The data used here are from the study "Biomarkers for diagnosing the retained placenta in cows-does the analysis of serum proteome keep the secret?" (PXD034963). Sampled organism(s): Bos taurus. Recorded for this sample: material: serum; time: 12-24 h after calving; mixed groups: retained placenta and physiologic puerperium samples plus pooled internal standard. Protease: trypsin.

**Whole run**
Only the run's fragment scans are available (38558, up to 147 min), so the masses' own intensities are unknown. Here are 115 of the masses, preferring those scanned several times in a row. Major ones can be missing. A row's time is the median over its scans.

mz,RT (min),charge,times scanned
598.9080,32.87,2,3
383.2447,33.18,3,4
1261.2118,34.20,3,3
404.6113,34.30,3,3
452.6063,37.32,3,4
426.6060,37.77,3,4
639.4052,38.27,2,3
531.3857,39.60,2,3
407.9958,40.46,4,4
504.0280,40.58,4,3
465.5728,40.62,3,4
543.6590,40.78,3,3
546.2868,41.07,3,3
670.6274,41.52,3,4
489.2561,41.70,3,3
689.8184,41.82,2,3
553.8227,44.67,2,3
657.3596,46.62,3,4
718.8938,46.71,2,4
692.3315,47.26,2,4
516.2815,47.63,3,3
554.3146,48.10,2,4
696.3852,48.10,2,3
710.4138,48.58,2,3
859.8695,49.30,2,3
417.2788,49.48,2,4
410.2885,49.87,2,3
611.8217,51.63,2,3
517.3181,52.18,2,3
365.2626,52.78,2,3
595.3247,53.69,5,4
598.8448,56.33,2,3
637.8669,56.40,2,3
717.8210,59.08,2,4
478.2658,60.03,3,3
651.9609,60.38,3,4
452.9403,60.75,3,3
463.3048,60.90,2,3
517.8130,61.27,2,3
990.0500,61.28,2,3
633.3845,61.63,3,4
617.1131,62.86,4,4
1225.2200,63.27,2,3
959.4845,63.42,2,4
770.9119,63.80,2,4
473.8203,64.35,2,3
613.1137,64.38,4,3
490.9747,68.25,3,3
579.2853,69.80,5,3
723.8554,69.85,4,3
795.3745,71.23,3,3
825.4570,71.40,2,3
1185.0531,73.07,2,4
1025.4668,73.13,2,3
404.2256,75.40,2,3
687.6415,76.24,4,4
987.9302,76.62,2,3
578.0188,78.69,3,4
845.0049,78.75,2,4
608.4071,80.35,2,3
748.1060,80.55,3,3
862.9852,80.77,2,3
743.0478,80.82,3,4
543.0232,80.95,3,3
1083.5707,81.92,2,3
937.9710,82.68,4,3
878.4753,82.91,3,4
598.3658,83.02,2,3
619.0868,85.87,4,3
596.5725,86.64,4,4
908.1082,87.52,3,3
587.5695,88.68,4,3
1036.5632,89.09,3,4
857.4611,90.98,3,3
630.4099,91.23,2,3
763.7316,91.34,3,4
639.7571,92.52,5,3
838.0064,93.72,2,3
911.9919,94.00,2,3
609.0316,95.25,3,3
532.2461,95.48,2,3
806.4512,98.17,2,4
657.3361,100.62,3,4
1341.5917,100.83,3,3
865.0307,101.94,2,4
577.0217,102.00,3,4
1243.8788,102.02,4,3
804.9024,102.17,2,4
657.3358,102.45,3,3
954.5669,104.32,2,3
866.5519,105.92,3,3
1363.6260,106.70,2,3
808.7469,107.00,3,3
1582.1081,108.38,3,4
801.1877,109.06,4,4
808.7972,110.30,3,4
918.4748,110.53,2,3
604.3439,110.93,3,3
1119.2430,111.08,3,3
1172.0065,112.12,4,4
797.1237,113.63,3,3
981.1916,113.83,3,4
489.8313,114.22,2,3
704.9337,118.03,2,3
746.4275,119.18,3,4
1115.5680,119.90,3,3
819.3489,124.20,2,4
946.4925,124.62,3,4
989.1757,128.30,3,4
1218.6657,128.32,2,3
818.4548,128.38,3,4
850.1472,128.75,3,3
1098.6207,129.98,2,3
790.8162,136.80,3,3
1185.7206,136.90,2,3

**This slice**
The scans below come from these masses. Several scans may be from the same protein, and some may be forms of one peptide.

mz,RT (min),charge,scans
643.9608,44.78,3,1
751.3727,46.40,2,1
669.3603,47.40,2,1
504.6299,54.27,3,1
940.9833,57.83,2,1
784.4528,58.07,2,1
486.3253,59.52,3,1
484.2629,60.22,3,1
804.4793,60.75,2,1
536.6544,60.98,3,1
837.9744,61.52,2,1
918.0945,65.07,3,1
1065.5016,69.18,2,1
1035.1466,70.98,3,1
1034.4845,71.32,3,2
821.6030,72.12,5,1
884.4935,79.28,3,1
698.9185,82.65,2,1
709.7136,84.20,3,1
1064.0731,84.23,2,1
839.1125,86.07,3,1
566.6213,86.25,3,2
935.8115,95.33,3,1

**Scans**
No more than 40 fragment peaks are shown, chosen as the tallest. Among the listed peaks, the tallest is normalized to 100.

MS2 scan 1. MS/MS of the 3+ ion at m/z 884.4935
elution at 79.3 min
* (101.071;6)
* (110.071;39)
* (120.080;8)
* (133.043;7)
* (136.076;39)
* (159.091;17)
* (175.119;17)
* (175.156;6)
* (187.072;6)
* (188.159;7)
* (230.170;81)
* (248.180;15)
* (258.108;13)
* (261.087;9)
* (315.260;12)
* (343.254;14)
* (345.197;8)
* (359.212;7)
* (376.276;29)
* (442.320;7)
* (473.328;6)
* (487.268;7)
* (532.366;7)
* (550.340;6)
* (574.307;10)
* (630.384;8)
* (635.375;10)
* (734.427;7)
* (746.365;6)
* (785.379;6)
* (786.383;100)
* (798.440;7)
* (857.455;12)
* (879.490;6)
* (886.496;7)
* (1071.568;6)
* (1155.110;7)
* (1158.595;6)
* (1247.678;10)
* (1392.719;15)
Annotation:
101.071 → imm. Q
110.071 → imm. H
133.043 → imm. C(cam)
159.091 → imm. W
175.119 → y1
230.170 → tag ion
315.260 → a1
343.254 → b1
442.320 → b2
630.384 → b8++
1071.568 → y8
1155.110 → y18++
1158.595 → y9
1392.719 → y11
Peptide matches:
- [TMT6plex]-IVGGC[Carbamidomethyl]VSK[TMT6plex]PHSWPWQVSLR [0.90]
Source protein: Plasminogen (PLG, P06868)

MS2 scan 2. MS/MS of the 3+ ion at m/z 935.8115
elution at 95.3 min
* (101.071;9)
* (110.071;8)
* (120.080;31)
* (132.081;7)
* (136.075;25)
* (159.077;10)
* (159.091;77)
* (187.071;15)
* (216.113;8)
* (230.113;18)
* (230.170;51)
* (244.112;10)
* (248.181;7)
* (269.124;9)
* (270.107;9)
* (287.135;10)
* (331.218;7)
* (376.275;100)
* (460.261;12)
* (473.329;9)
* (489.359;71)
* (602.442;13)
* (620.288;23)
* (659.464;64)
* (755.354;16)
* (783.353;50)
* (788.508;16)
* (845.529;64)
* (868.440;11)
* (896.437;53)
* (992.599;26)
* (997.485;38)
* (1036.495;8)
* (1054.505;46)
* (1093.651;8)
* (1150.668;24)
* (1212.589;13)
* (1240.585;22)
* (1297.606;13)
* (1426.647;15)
Annotation:
101.071 → imm. Q
120.080 → imm. F
136.075 → imm. Y
159.077 → internal TG
159.091 → imm. W
187.071 → internal GE
230.113 → internal TQ
230.170 → tag ion
269.124 → internal TQG-H2O
287.135 → internal TQG
331.218 → b1
376.275 → y1
460.261 → b2
489.359 → y2
602.442 → y3
620.288 → b3
659.464 → y4
755.354 → a4
783.353 → b4
788.508 → y5
845.529 → y6
868.440 → a5
896.437 → b5
992.599 → y7
997.485 → b6
1036.495 → b7-H2O
1054.505 → b7
1093.651 → y8
1150.668 → y9
1212.589 → a8
1240.585 → b8
1297.606 → b9
1426.647 → b10
Peptide matches:
- [TMT6plex]-TEC[Carbamidomethyl]YITGWGETQGTFGEGLLK[TMT6plex] [0.99]
Source protein: Plasminogen (PLG, P06868)

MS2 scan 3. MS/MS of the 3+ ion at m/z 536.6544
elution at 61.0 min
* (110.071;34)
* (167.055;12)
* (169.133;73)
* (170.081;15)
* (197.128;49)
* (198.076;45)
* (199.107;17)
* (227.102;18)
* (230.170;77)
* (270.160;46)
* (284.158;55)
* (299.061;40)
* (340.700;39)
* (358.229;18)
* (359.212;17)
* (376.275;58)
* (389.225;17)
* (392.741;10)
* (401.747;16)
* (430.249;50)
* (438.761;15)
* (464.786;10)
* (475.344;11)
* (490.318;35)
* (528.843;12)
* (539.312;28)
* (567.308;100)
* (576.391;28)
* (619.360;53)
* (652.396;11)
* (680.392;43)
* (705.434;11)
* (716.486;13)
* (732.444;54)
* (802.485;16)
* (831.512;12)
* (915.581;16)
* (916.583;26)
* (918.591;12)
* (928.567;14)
Annotation:
110.071 → imm. H
169.133 → internal PV-CO
197.128 → internal PV
230.170 → tag ion
284.158 → b3++
340.700 → b4++
359.212 → b1
376.275 → y1
389.225 → b5++
430.249 → b2
438.761 → b6++
464.786 → y6++
490.318 → y2
539.312 → a3
567.308 → b3
619.360 → y3
652.396 → a4
680.392 → b4
732.444 → y4
831.512 → y5
928.567 → y6
Peptide matches:
- [TMT6plex]-EAHLPVIENK[TMT6plex] [0.99]
Source protein: Plasminogen (PLG, P06868)

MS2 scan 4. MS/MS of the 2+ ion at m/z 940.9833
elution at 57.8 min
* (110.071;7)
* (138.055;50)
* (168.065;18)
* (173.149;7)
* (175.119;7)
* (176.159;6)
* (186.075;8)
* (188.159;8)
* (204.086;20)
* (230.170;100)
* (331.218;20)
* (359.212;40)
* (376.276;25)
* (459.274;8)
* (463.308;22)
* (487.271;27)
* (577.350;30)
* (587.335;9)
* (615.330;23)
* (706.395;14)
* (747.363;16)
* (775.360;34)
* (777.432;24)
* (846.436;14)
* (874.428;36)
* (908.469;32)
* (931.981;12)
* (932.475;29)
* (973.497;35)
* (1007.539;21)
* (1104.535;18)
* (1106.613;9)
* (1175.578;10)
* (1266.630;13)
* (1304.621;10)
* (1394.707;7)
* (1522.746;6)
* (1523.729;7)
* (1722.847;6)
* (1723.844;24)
Annotation:
230.170 → tag ion
331.218 → a1
359.212 → b1
376.276 → y1
459.274 → a2
463.308 → y2
487.271 → b2
577.350 → y3
587.335 → a3
615.330 → b3
706.395 → y4
747.363 → a4
775.360 → b4
777.432 → y5
846.436 → a5
874.428 → b5
908.469 → y6
931.981 → prec-H2O++
932.475 → prec-NH3++
973.497 → b6
1007.539 → y7
1104.535 → b7
1106.613 → y8
1175.578 → b8
1266.630 → y9
1304.621 → b9
1394.707 → y10
1522.746 → y11
Peptide matches:
- [TMT6plex]-EQQC[Carbamidomethyl]VVMAENSK[TMT6plex] [0.99]
Source protein: Plasminogen (PLG, P06868)

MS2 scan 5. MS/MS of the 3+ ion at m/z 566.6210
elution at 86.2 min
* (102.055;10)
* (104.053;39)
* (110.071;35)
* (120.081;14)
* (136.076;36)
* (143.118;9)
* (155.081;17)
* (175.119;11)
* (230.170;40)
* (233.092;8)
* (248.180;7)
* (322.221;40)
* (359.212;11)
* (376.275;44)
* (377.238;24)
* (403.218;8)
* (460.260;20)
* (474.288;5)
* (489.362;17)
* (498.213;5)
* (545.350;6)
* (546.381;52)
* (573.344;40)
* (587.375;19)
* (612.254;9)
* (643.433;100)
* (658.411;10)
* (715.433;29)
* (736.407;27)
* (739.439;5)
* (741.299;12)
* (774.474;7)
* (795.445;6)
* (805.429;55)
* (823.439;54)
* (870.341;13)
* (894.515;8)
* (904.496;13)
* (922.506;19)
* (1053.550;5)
Annotation:
102.055 → imm. E
120.081 → imm. F
136.076 → imm. Y
175.119 → y1
230.170 → tag ion
377.238 → b1
474.288 → b2
498.213 → y3
587.375 → b3
612.254 → y4
658.411 → b4
715.433 → b5
741.299 → y5
870.341 → y6
Peptide matches:
- [TMT6plex]-FPLAGLEENYC[Carbamidomethyl]R [0.99]
Source protein: Plasminogen (PLG, P06868)
Likely also present: [TMT6plex]-ETLYSVMPGLK[TMT6plex], 3+, precursor 566.00. Ions: y1 376.275, b2 460.260, y2 489.362, y3 546.381, b3 573.344, y4 643.433, b4 736.407, y5 774.474, b5 823.439, b6 922.506, b7 1053.550

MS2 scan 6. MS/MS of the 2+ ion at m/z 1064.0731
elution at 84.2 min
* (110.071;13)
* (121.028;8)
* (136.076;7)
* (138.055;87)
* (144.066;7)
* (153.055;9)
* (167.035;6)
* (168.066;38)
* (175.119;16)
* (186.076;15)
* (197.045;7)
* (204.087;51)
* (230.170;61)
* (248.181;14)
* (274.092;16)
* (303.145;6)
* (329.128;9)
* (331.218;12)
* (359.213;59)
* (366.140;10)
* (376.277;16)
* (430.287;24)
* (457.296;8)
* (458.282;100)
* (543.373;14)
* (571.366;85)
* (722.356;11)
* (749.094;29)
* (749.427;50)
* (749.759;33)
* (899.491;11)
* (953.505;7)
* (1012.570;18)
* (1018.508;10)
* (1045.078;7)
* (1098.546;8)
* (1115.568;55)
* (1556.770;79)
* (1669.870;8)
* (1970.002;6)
Annotation:
136.076 → imm. Y
175.119 → y1
230.170 → tag ion
329.128 → internal PAC[Carbamidomethyl]
331.218 → a1
359.213 → b1
430.287 → a2
458.282 → b2
543.373 → a3
571.366 → b3
899.491 → b6
1012.570 → b7
1018.508 → y9
1098.546 → y10-NH3
1115.568 → y10
1556.770 → y14
1669.870 → y15
Peptide matches:
- [TMT6plex]-EVIPAC[Carbamidomethyl]LPPPNYMVAAR [0.90]
Source protein: Plasminogen (PLG, P06868)

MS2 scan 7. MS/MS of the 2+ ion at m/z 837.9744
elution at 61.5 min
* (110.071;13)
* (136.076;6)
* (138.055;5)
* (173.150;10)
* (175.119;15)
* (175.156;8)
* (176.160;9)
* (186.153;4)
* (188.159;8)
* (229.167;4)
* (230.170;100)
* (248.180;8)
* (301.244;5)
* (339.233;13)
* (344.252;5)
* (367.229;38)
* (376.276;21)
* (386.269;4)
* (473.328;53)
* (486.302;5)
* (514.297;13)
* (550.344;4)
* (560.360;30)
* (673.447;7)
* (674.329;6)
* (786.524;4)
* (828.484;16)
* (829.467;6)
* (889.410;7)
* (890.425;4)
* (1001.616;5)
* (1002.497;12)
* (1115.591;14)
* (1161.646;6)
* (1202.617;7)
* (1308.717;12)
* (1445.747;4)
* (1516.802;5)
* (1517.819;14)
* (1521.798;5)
Annotation:
110.071 → imm. H
230.170 → tag ion
339.233 → a1
367.229 → b1
376.276 → y1
473.328 → y2
486.302 → a2
514.297 → b2
560.360 → y3
673.447 → y4
674.329 → b3
786.524 → y5
829.467 → prec-NH3++
889.410 → b6
1001.616 → y8
1002.497 → b7
1115.591 → b8
1161.646 → y9
1202.617 → b9
1308.717 → y10
Peptide matches:
- [TMT6plex]-HFC[Carbamidomethyl]GGTLISPK[TMT6plex] [0.99]
Source protein: Plasminogen (PLG, P06868)

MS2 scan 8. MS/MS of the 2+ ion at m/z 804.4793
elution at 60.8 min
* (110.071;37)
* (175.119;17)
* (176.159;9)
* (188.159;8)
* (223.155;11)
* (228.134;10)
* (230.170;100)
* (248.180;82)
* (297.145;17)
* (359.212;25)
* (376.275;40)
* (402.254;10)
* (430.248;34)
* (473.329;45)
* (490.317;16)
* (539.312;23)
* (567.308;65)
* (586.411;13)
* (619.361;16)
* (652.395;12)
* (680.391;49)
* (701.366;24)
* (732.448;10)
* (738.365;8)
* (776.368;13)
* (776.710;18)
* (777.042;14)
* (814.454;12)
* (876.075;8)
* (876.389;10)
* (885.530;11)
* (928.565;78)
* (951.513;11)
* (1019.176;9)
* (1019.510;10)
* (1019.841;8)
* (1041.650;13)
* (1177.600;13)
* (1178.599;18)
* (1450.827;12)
The same neutral mass as scan 3, at another charge and at about the same time. The peaks in common include scan 3's b2, b3, b4, y1, y2, y3, y4 and y6.
Annotation:
110.071 → imm. H
230.170 → tag ion
359.212 → b1
376.275 → y1
402.254 → a2
430.248 → b2
490.317 → y2
539.312 → a3
567.308 → b3
619.361 → y3
652.395 → a4
680.391 → b4
732.448 → y4
928.565 → y6
1041.650 → y7
Peptide matches:
- [TMT6plex]-EAHLPVIENK[TMT6plex] [0.99]
Source protein: Plasminogen (PLG, P06868)

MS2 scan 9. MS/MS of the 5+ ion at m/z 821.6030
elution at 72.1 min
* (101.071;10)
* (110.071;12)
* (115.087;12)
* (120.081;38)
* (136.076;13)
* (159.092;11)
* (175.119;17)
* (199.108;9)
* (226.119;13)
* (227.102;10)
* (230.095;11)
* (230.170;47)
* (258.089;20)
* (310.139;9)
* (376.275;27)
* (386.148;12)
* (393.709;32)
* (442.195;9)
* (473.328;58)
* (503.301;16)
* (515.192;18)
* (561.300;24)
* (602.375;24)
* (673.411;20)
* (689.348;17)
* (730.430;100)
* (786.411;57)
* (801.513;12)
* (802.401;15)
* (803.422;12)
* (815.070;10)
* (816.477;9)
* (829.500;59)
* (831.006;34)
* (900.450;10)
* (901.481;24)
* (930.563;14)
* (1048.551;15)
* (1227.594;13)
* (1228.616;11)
Annotation:
101.071 → imm. Q
110.071 → imm. H
120.081 → imm. F
159.092 → imm. W
175.119 → y1
199.108 → internal TP
226.119 → internal PQ
227.102 → internal EP
230.095 → internal PC[Carbamidomethyl]-CO
230.170 → tag ion
258.089 → internal PC[Carbamidomethyl]
386.148 → internal PC[Carbamidomethyl]Q
393.709 → y7++
442.195 → internal PETN
503.301 → b3
515.192 → internal PC[Carbamidomethyl]QE
561.300 → y5
602.375 → b4
673.411 → b5
689.348 → y6
730.430 → b6
786.411 → y7
829.500 → b7
900.450 → y8
1227.594 → y11
Peptide matches:
- [TMT6plex]-ATTVAGVPC[Carbamidomethyl]QEWAAQEPHQHSIFTPETNPQSGLER isolated at M+1 [0.80]
Source protein: Plasminogen (PLG, P06868), if the peptide is right

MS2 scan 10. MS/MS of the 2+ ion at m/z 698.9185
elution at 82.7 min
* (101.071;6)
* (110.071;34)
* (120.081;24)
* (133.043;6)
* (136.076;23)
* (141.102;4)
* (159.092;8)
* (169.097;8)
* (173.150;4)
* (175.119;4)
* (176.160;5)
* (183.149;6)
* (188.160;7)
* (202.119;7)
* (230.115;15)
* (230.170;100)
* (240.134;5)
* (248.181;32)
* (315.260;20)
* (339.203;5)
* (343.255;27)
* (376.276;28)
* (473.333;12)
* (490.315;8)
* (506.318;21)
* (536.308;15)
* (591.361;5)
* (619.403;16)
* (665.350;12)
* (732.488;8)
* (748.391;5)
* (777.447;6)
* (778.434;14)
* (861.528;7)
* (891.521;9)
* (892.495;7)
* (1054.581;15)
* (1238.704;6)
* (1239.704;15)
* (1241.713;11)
Annotation:
133.043 → imm. C(cam)
136.076 → imm. Y
230.170 → tag ion
315.260 → a1
343.255 → b1
376.276 → y1
506.318 → b2
536.308 → y2
619.403 → b3
665.350 → y3
732.488 → b4
778.434 → y4
861.528 → b5
891.521 → y5
1054.581 → y6
Peptide matches:
- [TMT6plex]-IYLLEC[Carbamidomethyl]K[TMT6plex] [0.99]
Source protein: Plasminogen (PLG, P06868)

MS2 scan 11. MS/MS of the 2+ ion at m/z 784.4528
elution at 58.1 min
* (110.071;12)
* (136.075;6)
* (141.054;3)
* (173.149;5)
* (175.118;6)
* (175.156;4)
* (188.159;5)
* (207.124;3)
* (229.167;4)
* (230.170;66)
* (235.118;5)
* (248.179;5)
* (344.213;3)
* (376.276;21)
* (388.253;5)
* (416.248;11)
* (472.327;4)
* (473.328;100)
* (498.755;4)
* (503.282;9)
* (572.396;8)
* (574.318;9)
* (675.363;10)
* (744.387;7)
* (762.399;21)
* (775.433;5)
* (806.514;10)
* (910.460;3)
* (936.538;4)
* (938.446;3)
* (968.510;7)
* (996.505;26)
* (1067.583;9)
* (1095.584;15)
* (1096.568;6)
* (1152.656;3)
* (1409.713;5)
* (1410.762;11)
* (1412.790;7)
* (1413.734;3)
Annotation:
110.071 → imm. H
207.124 → internal PH-CO
230.170 → tag ion
235.118 → internal PH
376.276 → y1
388.253 → a1
416.248 → b1
473.328 → y2
498.755 → b7++
503.282 → b2
572.396 → y3
574.318 → b3
675.363 → b4
744.387 → b5-H2O
762.399 → b5
806.514 → y5
968.510 → a7
996.505 → b7
1067.583 → a8
1095.584 → b8
1152.656 → y9
Peptide matches:
- [TMT6plex]-WSATSPHVPK[TMT6plex] [0.99]
Source protein: Plasminogen (PLG, P06868)

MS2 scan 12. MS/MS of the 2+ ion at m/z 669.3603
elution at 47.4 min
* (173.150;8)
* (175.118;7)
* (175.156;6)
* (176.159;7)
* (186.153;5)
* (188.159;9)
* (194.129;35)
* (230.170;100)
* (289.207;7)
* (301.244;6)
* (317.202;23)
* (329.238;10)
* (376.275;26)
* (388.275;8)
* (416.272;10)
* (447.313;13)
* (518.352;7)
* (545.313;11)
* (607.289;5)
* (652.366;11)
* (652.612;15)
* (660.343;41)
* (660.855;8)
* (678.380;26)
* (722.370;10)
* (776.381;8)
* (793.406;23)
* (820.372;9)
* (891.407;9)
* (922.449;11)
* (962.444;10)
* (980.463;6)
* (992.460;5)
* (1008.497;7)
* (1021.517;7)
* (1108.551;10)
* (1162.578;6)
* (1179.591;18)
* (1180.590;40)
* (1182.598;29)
Annotation:
230.170 → tag ion
289.207 → a1
317.202 → b1
376.275 → y1
388.275 → a2
416.272 → b2
447.313 → y2
518.352 → y3
545.313 → b3
660.343 → b4
678.380 → y4
776.381 → y5-NH3
793.406 → y5
820.372 → b5
891.407 → b6
922.449 → y6
962.444 → b7
1021.517 → y7
Peptide matches:
- [TMT6plex]-SVEDC[Carbamidomethyl]AAK[TMT6plex] [0.99]
Source protein: Plasminogen (PLG, P06868)

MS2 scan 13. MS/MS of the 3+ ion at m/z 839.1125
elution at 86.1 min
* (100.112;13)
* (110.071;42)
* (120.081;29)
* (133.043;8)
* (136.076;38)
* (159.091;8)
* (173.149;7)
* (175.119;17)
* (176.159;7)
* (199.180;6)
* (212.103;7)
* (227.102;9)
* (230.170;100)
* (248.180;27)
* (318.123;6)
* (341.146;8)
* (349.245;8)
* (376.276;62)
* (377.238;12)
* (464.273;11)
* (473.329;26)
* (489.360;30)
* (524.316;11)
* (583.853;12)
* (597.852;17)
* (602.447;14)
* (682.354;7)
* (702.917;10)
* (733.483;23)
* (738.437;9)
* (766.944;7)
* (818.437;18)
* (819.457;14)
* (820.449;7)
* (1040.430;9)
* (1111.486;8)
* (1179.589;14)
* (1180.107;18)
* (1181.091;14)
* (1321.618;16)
Annotation:
120.081 → imm. F
133.043 → imm. C(cam)
136.076 → imm. Y
175.119 → y1
230.170 → tag ion
318.123 → y2-NH3
349.245 → a1
377.238 → b1
464.273 → b2
524.316 → b5++
597.852 → b6++
702.917 → b8++
738.437 → b9++
766.944 → b10++
1111.486 → y9
1321.618 → y11
Peptide matches:
- [TMT6plex]-FSPEK[TMT6plex]FPLAGLEENYC[Carbamidomethyl]R [0.90]
Source protein: Plasminogen (PLG, P06868)

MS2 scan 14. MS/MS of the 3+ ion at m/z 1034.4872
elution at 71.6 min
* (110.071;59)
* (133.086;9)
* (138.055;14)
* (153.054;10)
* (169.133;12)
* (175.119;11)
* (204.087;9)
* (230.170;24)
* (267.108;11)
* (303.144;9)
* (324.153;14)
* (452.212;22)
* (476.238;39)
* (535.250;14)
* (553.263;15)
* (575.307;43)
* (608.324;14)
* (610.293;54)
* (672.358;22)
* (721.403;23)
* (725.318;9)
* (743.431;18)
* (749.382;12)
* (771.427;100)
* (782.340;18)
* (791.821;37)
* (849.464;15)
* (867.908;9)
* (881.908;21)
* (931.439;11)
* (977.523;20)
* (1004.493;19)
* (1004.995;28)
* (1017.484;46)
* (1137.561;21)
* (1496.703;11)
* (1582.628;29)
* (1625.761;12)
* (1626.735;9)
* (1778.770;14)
Annotation:
110.071 → imm. H
175.119 → y1
230.170 → tag ion
324.153 → internal PPE
452.212 → internal PPEQ
476.238 → b2
553.263 → internal PPEQT
575.307 → b3
610.293 → y5
672.358 → b4
725.318 → y6
743.431 → a5
771.427 → b5
782.340 → y7
791.821 → y13++
1582.628 → y13
1778.770 → y15
Peptide matches:
- [TMT6plex]-MDVPVPPEQTPVPQDC[Carbamidomethyl]YHGN[Deamidated]GQSYR [0.90]
Source protein: Plasminogen (PLG, P06868)

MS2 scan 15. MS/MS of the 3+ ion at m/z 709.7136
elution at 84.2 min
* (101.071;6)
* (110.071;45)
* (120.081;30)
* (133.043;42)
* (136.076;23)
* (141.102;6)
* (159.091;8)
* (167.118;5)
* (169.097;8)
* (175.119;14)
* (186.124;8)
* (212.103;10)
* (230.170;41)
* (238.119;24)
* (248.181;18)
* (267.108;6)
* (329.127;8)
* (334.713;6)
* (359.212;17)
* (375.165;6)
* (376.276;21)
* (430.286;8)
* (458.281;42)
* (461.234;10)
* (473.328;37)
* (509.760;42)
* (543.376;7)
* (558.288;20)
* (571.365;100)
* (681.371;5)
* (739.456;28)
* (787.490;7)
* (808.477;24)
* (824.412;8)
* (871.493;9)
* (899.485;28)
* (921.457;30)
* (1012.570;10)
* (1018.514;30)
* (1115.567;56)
The same neutral mass as scan 6, in a different charge state and at about the same time. The peaks in common include that scan's b1, b2, b3, b6, b7, y1, y9 and y10.
Annotation:
133.043 → imm. C(cam)
136.076 → imm. Y
141.102 → internal PA-CO
169.097 → internal PA
175.119 → y1
212.103 → internal PN
230.170 → tag ion
329.127 → internal PAC[Carbamidomethyl]
359.212 → b1
375.165 → internal PNY
430.286 → a2
458.281 → b2
461.234 → y8++
509.760 → y9++
558.288 → y10++
571.365 → b3
739.456 → b5
824.412 → y7
871.493 → a6
899.485 → b6
921.457 → y8
1012.570 → b7
1018.514 → y9
1115.567 → y10
Peptide matches:
- [TMT6plex]-EVIPAC[Carbamidomethyl]LPPPNYMVAAR [0.99]
Source protein: Plasminogen (PLG, P06868)

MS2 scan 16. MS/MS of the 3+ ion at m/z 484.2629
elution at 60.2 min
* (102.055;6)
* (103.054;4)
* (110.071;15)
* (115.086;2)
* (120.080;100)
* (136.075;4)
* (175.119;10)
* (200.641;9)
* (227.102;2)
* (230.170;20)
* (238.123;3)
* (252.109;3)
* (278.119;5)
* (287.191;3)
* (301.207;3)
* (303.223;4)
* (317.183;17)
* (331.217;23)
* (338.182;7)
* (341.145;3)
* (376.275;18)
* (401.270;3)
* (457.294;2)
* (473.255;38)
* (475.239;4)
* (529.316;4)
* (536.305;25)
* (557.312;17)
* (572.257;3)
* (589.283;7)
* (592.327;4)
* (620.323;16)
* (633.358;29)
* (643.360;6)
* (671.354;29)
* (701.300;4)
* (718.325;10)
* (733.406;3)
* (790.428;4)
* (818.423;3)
Annotation:
102.055 → imm. E
120.080 → imm. F
227.102 → internal PE
230.170 → tag ion
303.223 → a1
317.183 → y3++
331.217 → b1
341.145 → internal PEN
376.275 → y1
529.316 → a3
536.305 → y2
557.312 → b3
633.358 → y3
643.360 → a4
671.354 → b4
790.428 → a5
818.423 → b5
Peptide matches:
- [TMT6plex]-TPENFPC[Carbamidomethyl]K[TMT6plex] [0.99]
Source protein: Plasminogen (PLG, P06868)
Likely also present: [TMT6plex]-AGDFLENHYR, 3+, precursor 484.25. Ions: y1 175.119, y2 338.182, b3 473.255, y3 475.239, y4 589.283, b4 620.323, y5 718.325, b5 733.406

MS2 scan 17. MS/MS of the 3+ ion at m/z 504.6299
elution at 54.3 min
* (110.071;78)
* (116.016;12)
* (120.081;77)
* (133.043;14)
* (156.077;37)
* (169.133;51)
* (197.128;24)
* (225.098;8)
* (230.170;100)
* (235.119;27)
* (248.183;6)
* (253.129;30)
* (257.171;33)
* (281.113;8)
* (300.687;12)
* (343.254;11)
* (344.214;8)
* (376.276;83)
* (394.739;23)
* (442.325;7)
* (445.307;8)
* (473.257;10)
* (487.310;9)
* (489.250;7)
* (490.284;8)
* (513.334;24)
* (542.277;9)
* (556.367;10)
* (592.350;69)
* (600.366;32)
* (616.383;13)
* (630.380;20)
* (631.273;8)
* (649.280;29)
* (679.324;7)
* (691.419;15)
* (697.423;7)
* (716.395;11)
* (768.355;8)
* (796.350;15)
Relative to scan 1, the neutral mass is about 1139.59 Da lighter. Recurring here: that scan's b1, b2 and b8++. Moved by the same mass: scan 1's y11 to 253.129 (y2 here).
Annotation:
110.071 → imm. H
133.043 → imm. C(cam)
156.077 → y1
230.170 → tag ion
235.119 → y2-H2O
253.129 → y2
343.254 → b1
442.325 → b2
556.367 → b4
630.380 → b8++
697.423 → y4
716.395 → b5
Peptide matches:
- [TMT6plex]-IVGGC[Carbamidomethyl]VSK[TMT6plex]PH [0.99]
Source protein: Plasminogen (PLG, P06868)

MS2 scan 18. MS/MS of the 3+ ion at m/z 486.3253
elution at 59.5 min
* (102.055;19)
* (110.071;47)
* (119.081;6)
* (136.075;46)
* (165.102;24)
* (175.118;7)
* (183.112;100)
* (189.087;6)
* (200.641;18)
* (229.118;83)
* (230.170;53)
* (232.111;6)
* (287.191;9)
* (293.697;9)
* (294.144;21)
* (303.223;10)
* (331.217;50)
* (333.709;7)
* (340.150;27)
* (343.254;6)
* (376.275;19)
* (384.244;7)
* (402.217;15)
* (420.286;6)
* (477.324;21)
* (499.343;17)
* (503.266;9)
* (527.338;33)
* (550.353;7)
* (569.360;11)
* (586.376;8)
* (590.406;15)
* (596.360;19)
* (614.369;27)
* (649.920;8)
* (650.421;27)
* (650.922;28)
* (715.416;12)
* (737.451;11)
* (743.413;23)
Annotation:
230.170 → tag ion
287.191 → y3-NH3++
293.697 → b3++
333.709 → b4-NH3++
343.254 → b1
376.275 → y1
477.324 → y2
569.360 → b3-NH3
590.406 → y3
737.451 → b5-NH3
Peptide matches:
- [TMT6plex]-LSRPAIITK[TMT6plex] [0.90]
Source protein: Plasminogen (PLG, P06868)

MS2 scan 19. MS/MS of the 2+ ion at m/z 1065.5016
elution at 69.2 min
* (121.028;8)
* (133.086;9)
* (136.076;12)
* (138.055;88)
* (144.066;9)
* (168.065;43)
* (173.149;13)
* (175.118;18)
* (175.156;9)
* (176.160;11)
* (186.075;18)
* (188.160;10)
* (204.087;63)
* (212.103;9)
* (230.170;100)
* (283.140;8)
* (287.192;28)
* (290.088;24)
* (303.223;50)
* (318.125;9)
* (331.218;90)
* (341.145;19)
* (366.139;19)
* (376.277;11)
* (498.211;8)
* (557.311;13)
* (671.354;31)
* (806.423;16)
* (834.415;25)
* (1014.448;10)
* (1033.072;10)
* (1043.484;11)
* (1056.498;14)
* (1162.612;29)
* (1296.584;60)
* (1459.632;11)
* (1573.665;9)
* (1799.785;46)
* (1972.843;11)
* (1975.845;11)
Annotation:
136.076 → imm. Y
175.118 → y1
212.103 → internal PN
230.170 → tag ion
283.140 → internal PNA
303.223 → a1
318.125 → y2-NH3
331.218 → b1
341.145 → internal PEN
498.211 → y3
557.311 → b3
671.354 → b4
806.423 → a5
834.415 → b5
1014.448 → y8
1056.498 → prec-H2O++
1296.584 → y11
1459.632 → y12
1573.665 → y13
1799.785 → y15
Peptide matches:
- [TMT6plex]-TPENYPNAGLTMNYC[Carbamidomethyl]R [0.90]
Source protein: Plasminogen (PLG, P06868)

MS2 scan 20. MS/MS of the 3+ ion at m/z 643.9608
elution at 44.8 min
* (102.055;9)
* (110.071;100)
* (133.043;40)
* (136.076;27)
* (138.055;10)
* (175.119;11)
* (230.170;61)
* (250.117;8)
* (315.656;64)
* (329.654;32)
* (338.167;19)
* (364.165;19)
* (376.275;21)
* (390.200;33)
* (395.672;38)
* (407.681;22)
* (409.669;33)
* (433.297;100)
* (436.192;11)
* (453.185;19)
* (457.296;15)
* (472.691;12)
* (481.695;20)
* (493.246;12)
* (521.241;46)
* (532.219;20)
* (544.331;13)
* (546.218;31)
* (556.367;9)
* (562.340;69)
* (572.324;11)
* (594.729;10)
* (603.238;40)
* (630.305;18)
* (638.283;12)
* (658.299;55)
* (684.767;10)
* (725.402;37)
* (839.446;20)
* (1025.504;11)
Annotation:
102.055 → imm. E
110.071 → imm. H
133.043 → imm. C(cam)
136.076 → imm. Y
230.170 → tag ion
329.654 → b3++
376.275 → y1
390.200 → b1
409.669 → b4++
433.297 → y2
453.185 → b5++
472.691 → b6-H2O++
481.695 → b6++
493.246 → a2
521.241 → b2
544.331 → y3-H2O
546.218 → b7++
562.340 → y3
594.729 → b8-NH3++
603.238 → b8++
630.305 → a3
638.283 → prec-NH3+++
658.299 → b3
684.767 → b9++
725.402 → y4
839.446 → y5
1025.504 → y7
Peptide matches:
- [TMT6plex]-C[Carbamidomethyl]MHC[Carbamidomethyl]SGENYEGK[TMT6plex] [0.99]
Source protein: Plasminogen (PLG, P06868)

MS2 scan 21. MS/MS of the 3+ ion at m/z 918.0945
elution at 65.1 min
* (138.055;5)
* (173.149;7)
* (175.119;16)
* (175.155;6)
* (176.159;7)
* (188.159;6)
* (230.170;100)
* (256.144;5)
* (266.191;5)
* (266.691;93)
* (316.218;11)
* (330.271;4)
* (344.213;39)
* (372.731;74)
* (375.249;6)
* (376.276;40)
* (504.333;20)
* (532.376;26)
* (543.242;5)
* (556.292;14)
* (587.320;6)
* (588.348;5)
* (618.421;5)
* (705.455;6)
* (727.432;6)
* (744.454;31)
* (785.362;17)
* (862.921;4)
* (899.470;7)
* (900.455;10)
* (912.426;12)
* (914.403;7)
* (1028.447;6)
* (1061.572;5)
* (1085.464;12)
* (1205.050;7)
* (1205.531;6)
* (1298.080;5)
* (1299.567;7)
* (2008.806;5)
Annotation:
175.119 → y1
230.170 → tag ion
266.691 → y2++
316.218 → a1
344.213 → b1
372.731 → y4++
532.376 → y2
556.292 → b3
727.432 → y4-NH3
744.454 → y4
785.362 → b5
862.921 → y12++
914.403 → b6
1028.447 → b7
1061.572 → y7
1085.464 → b8
2008.806 → b15
Peptide matches:
- [TMT6plex]-NPDNDENGPWC[Carbamidomethyl]YTTDPDK[TMT6plex]R [0.99]
Source protein: Plasminogen (PLG, P06868)

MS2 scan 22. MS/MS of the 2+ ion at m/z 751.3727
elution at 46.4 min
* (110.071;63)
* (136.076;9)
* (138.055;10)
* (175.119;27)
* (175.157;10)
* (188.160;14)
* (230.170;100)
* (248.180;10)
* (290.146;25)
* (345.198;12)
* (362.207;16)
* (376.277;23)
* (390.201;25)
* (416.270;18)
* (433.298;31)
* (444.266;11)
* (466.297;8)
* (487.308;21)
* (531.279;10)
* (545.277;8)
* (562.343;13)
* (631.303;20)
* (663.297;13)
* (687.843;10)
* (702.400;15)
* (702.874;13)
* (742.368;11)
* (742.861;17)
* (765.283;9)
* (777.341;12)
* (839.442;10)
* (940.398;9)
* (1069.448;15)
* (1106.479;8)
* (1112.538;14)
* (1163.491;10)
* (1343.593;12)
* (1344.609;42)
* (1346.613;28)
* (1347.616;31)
Compared with scan 20, the neutral mass is about 428.13 Da lighter. Recurring here: that scan's b1, y1, y2, y3 and y5.
Annotation:
136.076 → imm. Y
230.170 → tag ion
362.207 → a1
376.277 → y1
390.201 → b1
416.270 → y2-NH3
433.298 → y2
562.343 → y3
663.297 → b4
742.368 → prec-H2O++
742.861 → prec-NH3++
777.341 → b5
839.442 → y5
940.398 → b6
1069.448 → b7
1112.538 → y8
Peptide matches:
- [TMT6plex]-C[Carbamidomethyl]SGENYEGK[TMT6plex] [0.99]
Source protein: Plasminogen (PLG, P06868)

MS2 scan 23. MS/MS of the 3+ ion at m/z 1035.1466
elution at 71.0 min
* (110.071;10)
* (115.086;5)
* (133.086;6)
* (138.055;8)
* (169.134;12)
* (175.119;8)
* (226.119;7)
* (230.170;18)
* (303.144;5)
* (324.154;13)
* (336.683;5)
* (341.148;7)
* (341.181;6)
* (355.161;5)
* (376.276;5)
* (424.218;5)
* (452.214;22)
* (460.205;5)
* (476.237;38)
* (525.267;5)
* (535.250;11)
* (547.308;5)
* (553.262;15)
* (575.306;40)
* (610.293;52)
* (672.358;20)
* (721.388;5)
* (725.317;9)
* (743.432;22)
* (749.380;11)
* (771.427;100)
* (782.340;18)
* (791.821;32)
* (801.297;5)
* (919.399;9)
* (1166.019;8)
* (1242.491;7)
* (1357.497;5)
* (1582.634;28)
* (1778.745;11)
Annotation:
110.071 → imm. H
175.119 → y1
226.119 → internal PQ
230.170 → tag ion
324.154 → internal PPE
341.148 → internal PQD
355.161 → internal PEQ
452.214 → internal PPEQ
460.205 → y8++
476.237 → b2
547.308 → a3
553.262 → internal PPEQT
575.306 → b3
610.293 → y5
672.358 → b4
725.317 → y6
743.432 → a5
771.427 → b5
782.340 → y7
791.821 → y13++
801.297 → internal PQDC[Carbamidomethyl]YH
919.399 → y8
1166.019 → y20++
1242.491 → y10
1582.634 → y13
1778.745 → y15
Peptide matches:
- [TMT6plex]-MDVPVPPEQTPVPQDC[Carbamidomethyl]YHGN[Deamidated]GQSYR isolated at M+2 [0.90]
Source protein: Plasminogen (PLG, P06868)

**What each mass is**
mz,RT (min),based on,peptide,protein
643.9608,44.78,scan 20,[TMT6plex]-C[Carbamidomethyl]MHC[Carbamidomethyl]SGENYEGK[TMT6plex],PLG
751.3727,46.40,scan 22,[TMT6plex]-C[Carbamidomethyl]SGENYEGK[TMT6plex],PLG
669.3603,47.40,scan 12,[TMT6plex]-SVEDC[Carbamidomethyl]AAK[TMT6plex],PLG
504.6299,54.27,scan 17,[TMT6plex]-IVGGC[Carbamidomethyl]VSK[TMT6plex]PH,PLG
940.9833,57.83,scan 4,[TMT6plex]-EQQC[Carbamidomethyl]VVMAENSK[TMT6plex],PLG
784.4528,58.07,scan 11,[TMT6plex]-WSATSPHVPK[TMT6plex],PLG
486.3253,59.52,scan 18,[TMT6plex]-LSRPAIITK[TMT6plex],PLG
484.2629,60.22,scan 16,[TMT6plex]-TPENFPC[Carbamidomethyl]K[TMT6plex],PLG
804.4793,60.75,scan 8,[TMT6plex]-EAHLPVIENK[TMT6plex],PLG
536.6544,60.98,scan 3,[TMT6plex]-EAHLPVIENK[TMT6plex],PLG
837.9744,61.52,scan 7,[TMT6plex]-HFC[Carbamidomethyl]GGTLISPK[TMT6plex],PLG
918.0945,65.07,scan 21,[TMT6plex]-NPDNDENGPWC[Carbamidomethyl]YTTDPDK[TMT6plex]R,PLG
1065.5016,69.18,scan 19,[TMT6plex]-TPENYPNAGLTMNYC[Carbamidomethyl]R,PLG
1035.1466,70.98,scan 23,[TMT6plex]-MDVPVPPEQTPVPQDC[Carbamidomethyl]YHGN[Deamidated]GQSYR isolated at M+2,PLG
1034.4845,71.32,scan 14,[TMT6plex]-MDVPVPPEQTPVPQDC[Carbamidomethyl]YHGN[Deamidated]GQSYR,PLG
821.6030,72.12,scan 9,[TMT6plex]-ATTVAGVPC[Carbamidomethyl]QEWAAQEPHQHSIFTPETNPQSGLER isolated at M+1 (uncertain),"PLG, if the peptide is right"
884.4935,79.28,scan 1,[TMT6plex]-IVGGC[Carbamidomethyl]VSK[TMT6plex]PHSWPWQVSLR,PLG
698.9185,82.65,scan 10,[TMT6plex]-IYLLEC[Carbamidomethyl]K[TMT6plex],PLG
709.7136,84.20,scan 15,[TMT6plex]-EVIPAC[Carbamidomethyl]LPPPNYMVAAR,PLG
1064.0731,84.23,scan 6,[TMT6plex]-EVIPAC[Carbamidomethyl]LPPPNYMVAAR,PLG
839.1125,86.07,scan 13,[TMT6plex]-FSPEK[TMT6plex]FPLAGLEENYC[Carbamidomethyl]R,PLG
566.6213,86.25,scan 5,[TMT6plex]-FPLAGLEENYC[Carbamidomethyl]R,PLG
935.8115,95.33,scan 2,[TMT6plex]-TEC[Carbamidomethyl]YITGWGETQGTFGEGLLK[TMT6plex],PLG

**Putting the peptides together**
- Scans 1, 2, 3, 4, 5, 6, 7, 8, 10, 11, 12, 13, 14, 15, 16, 17, 18, 19, 20, 21, 22 and 23: 19 peptides of Plasminogen (PLG, P06868). These scans cover residues 52-59, 77-88, 105-111, 134-179, 192-203, 317-324, 369-393, 419-434, 584-602, 607-617 and 673-729 of its 812 residues. Scan 9 may belong here too.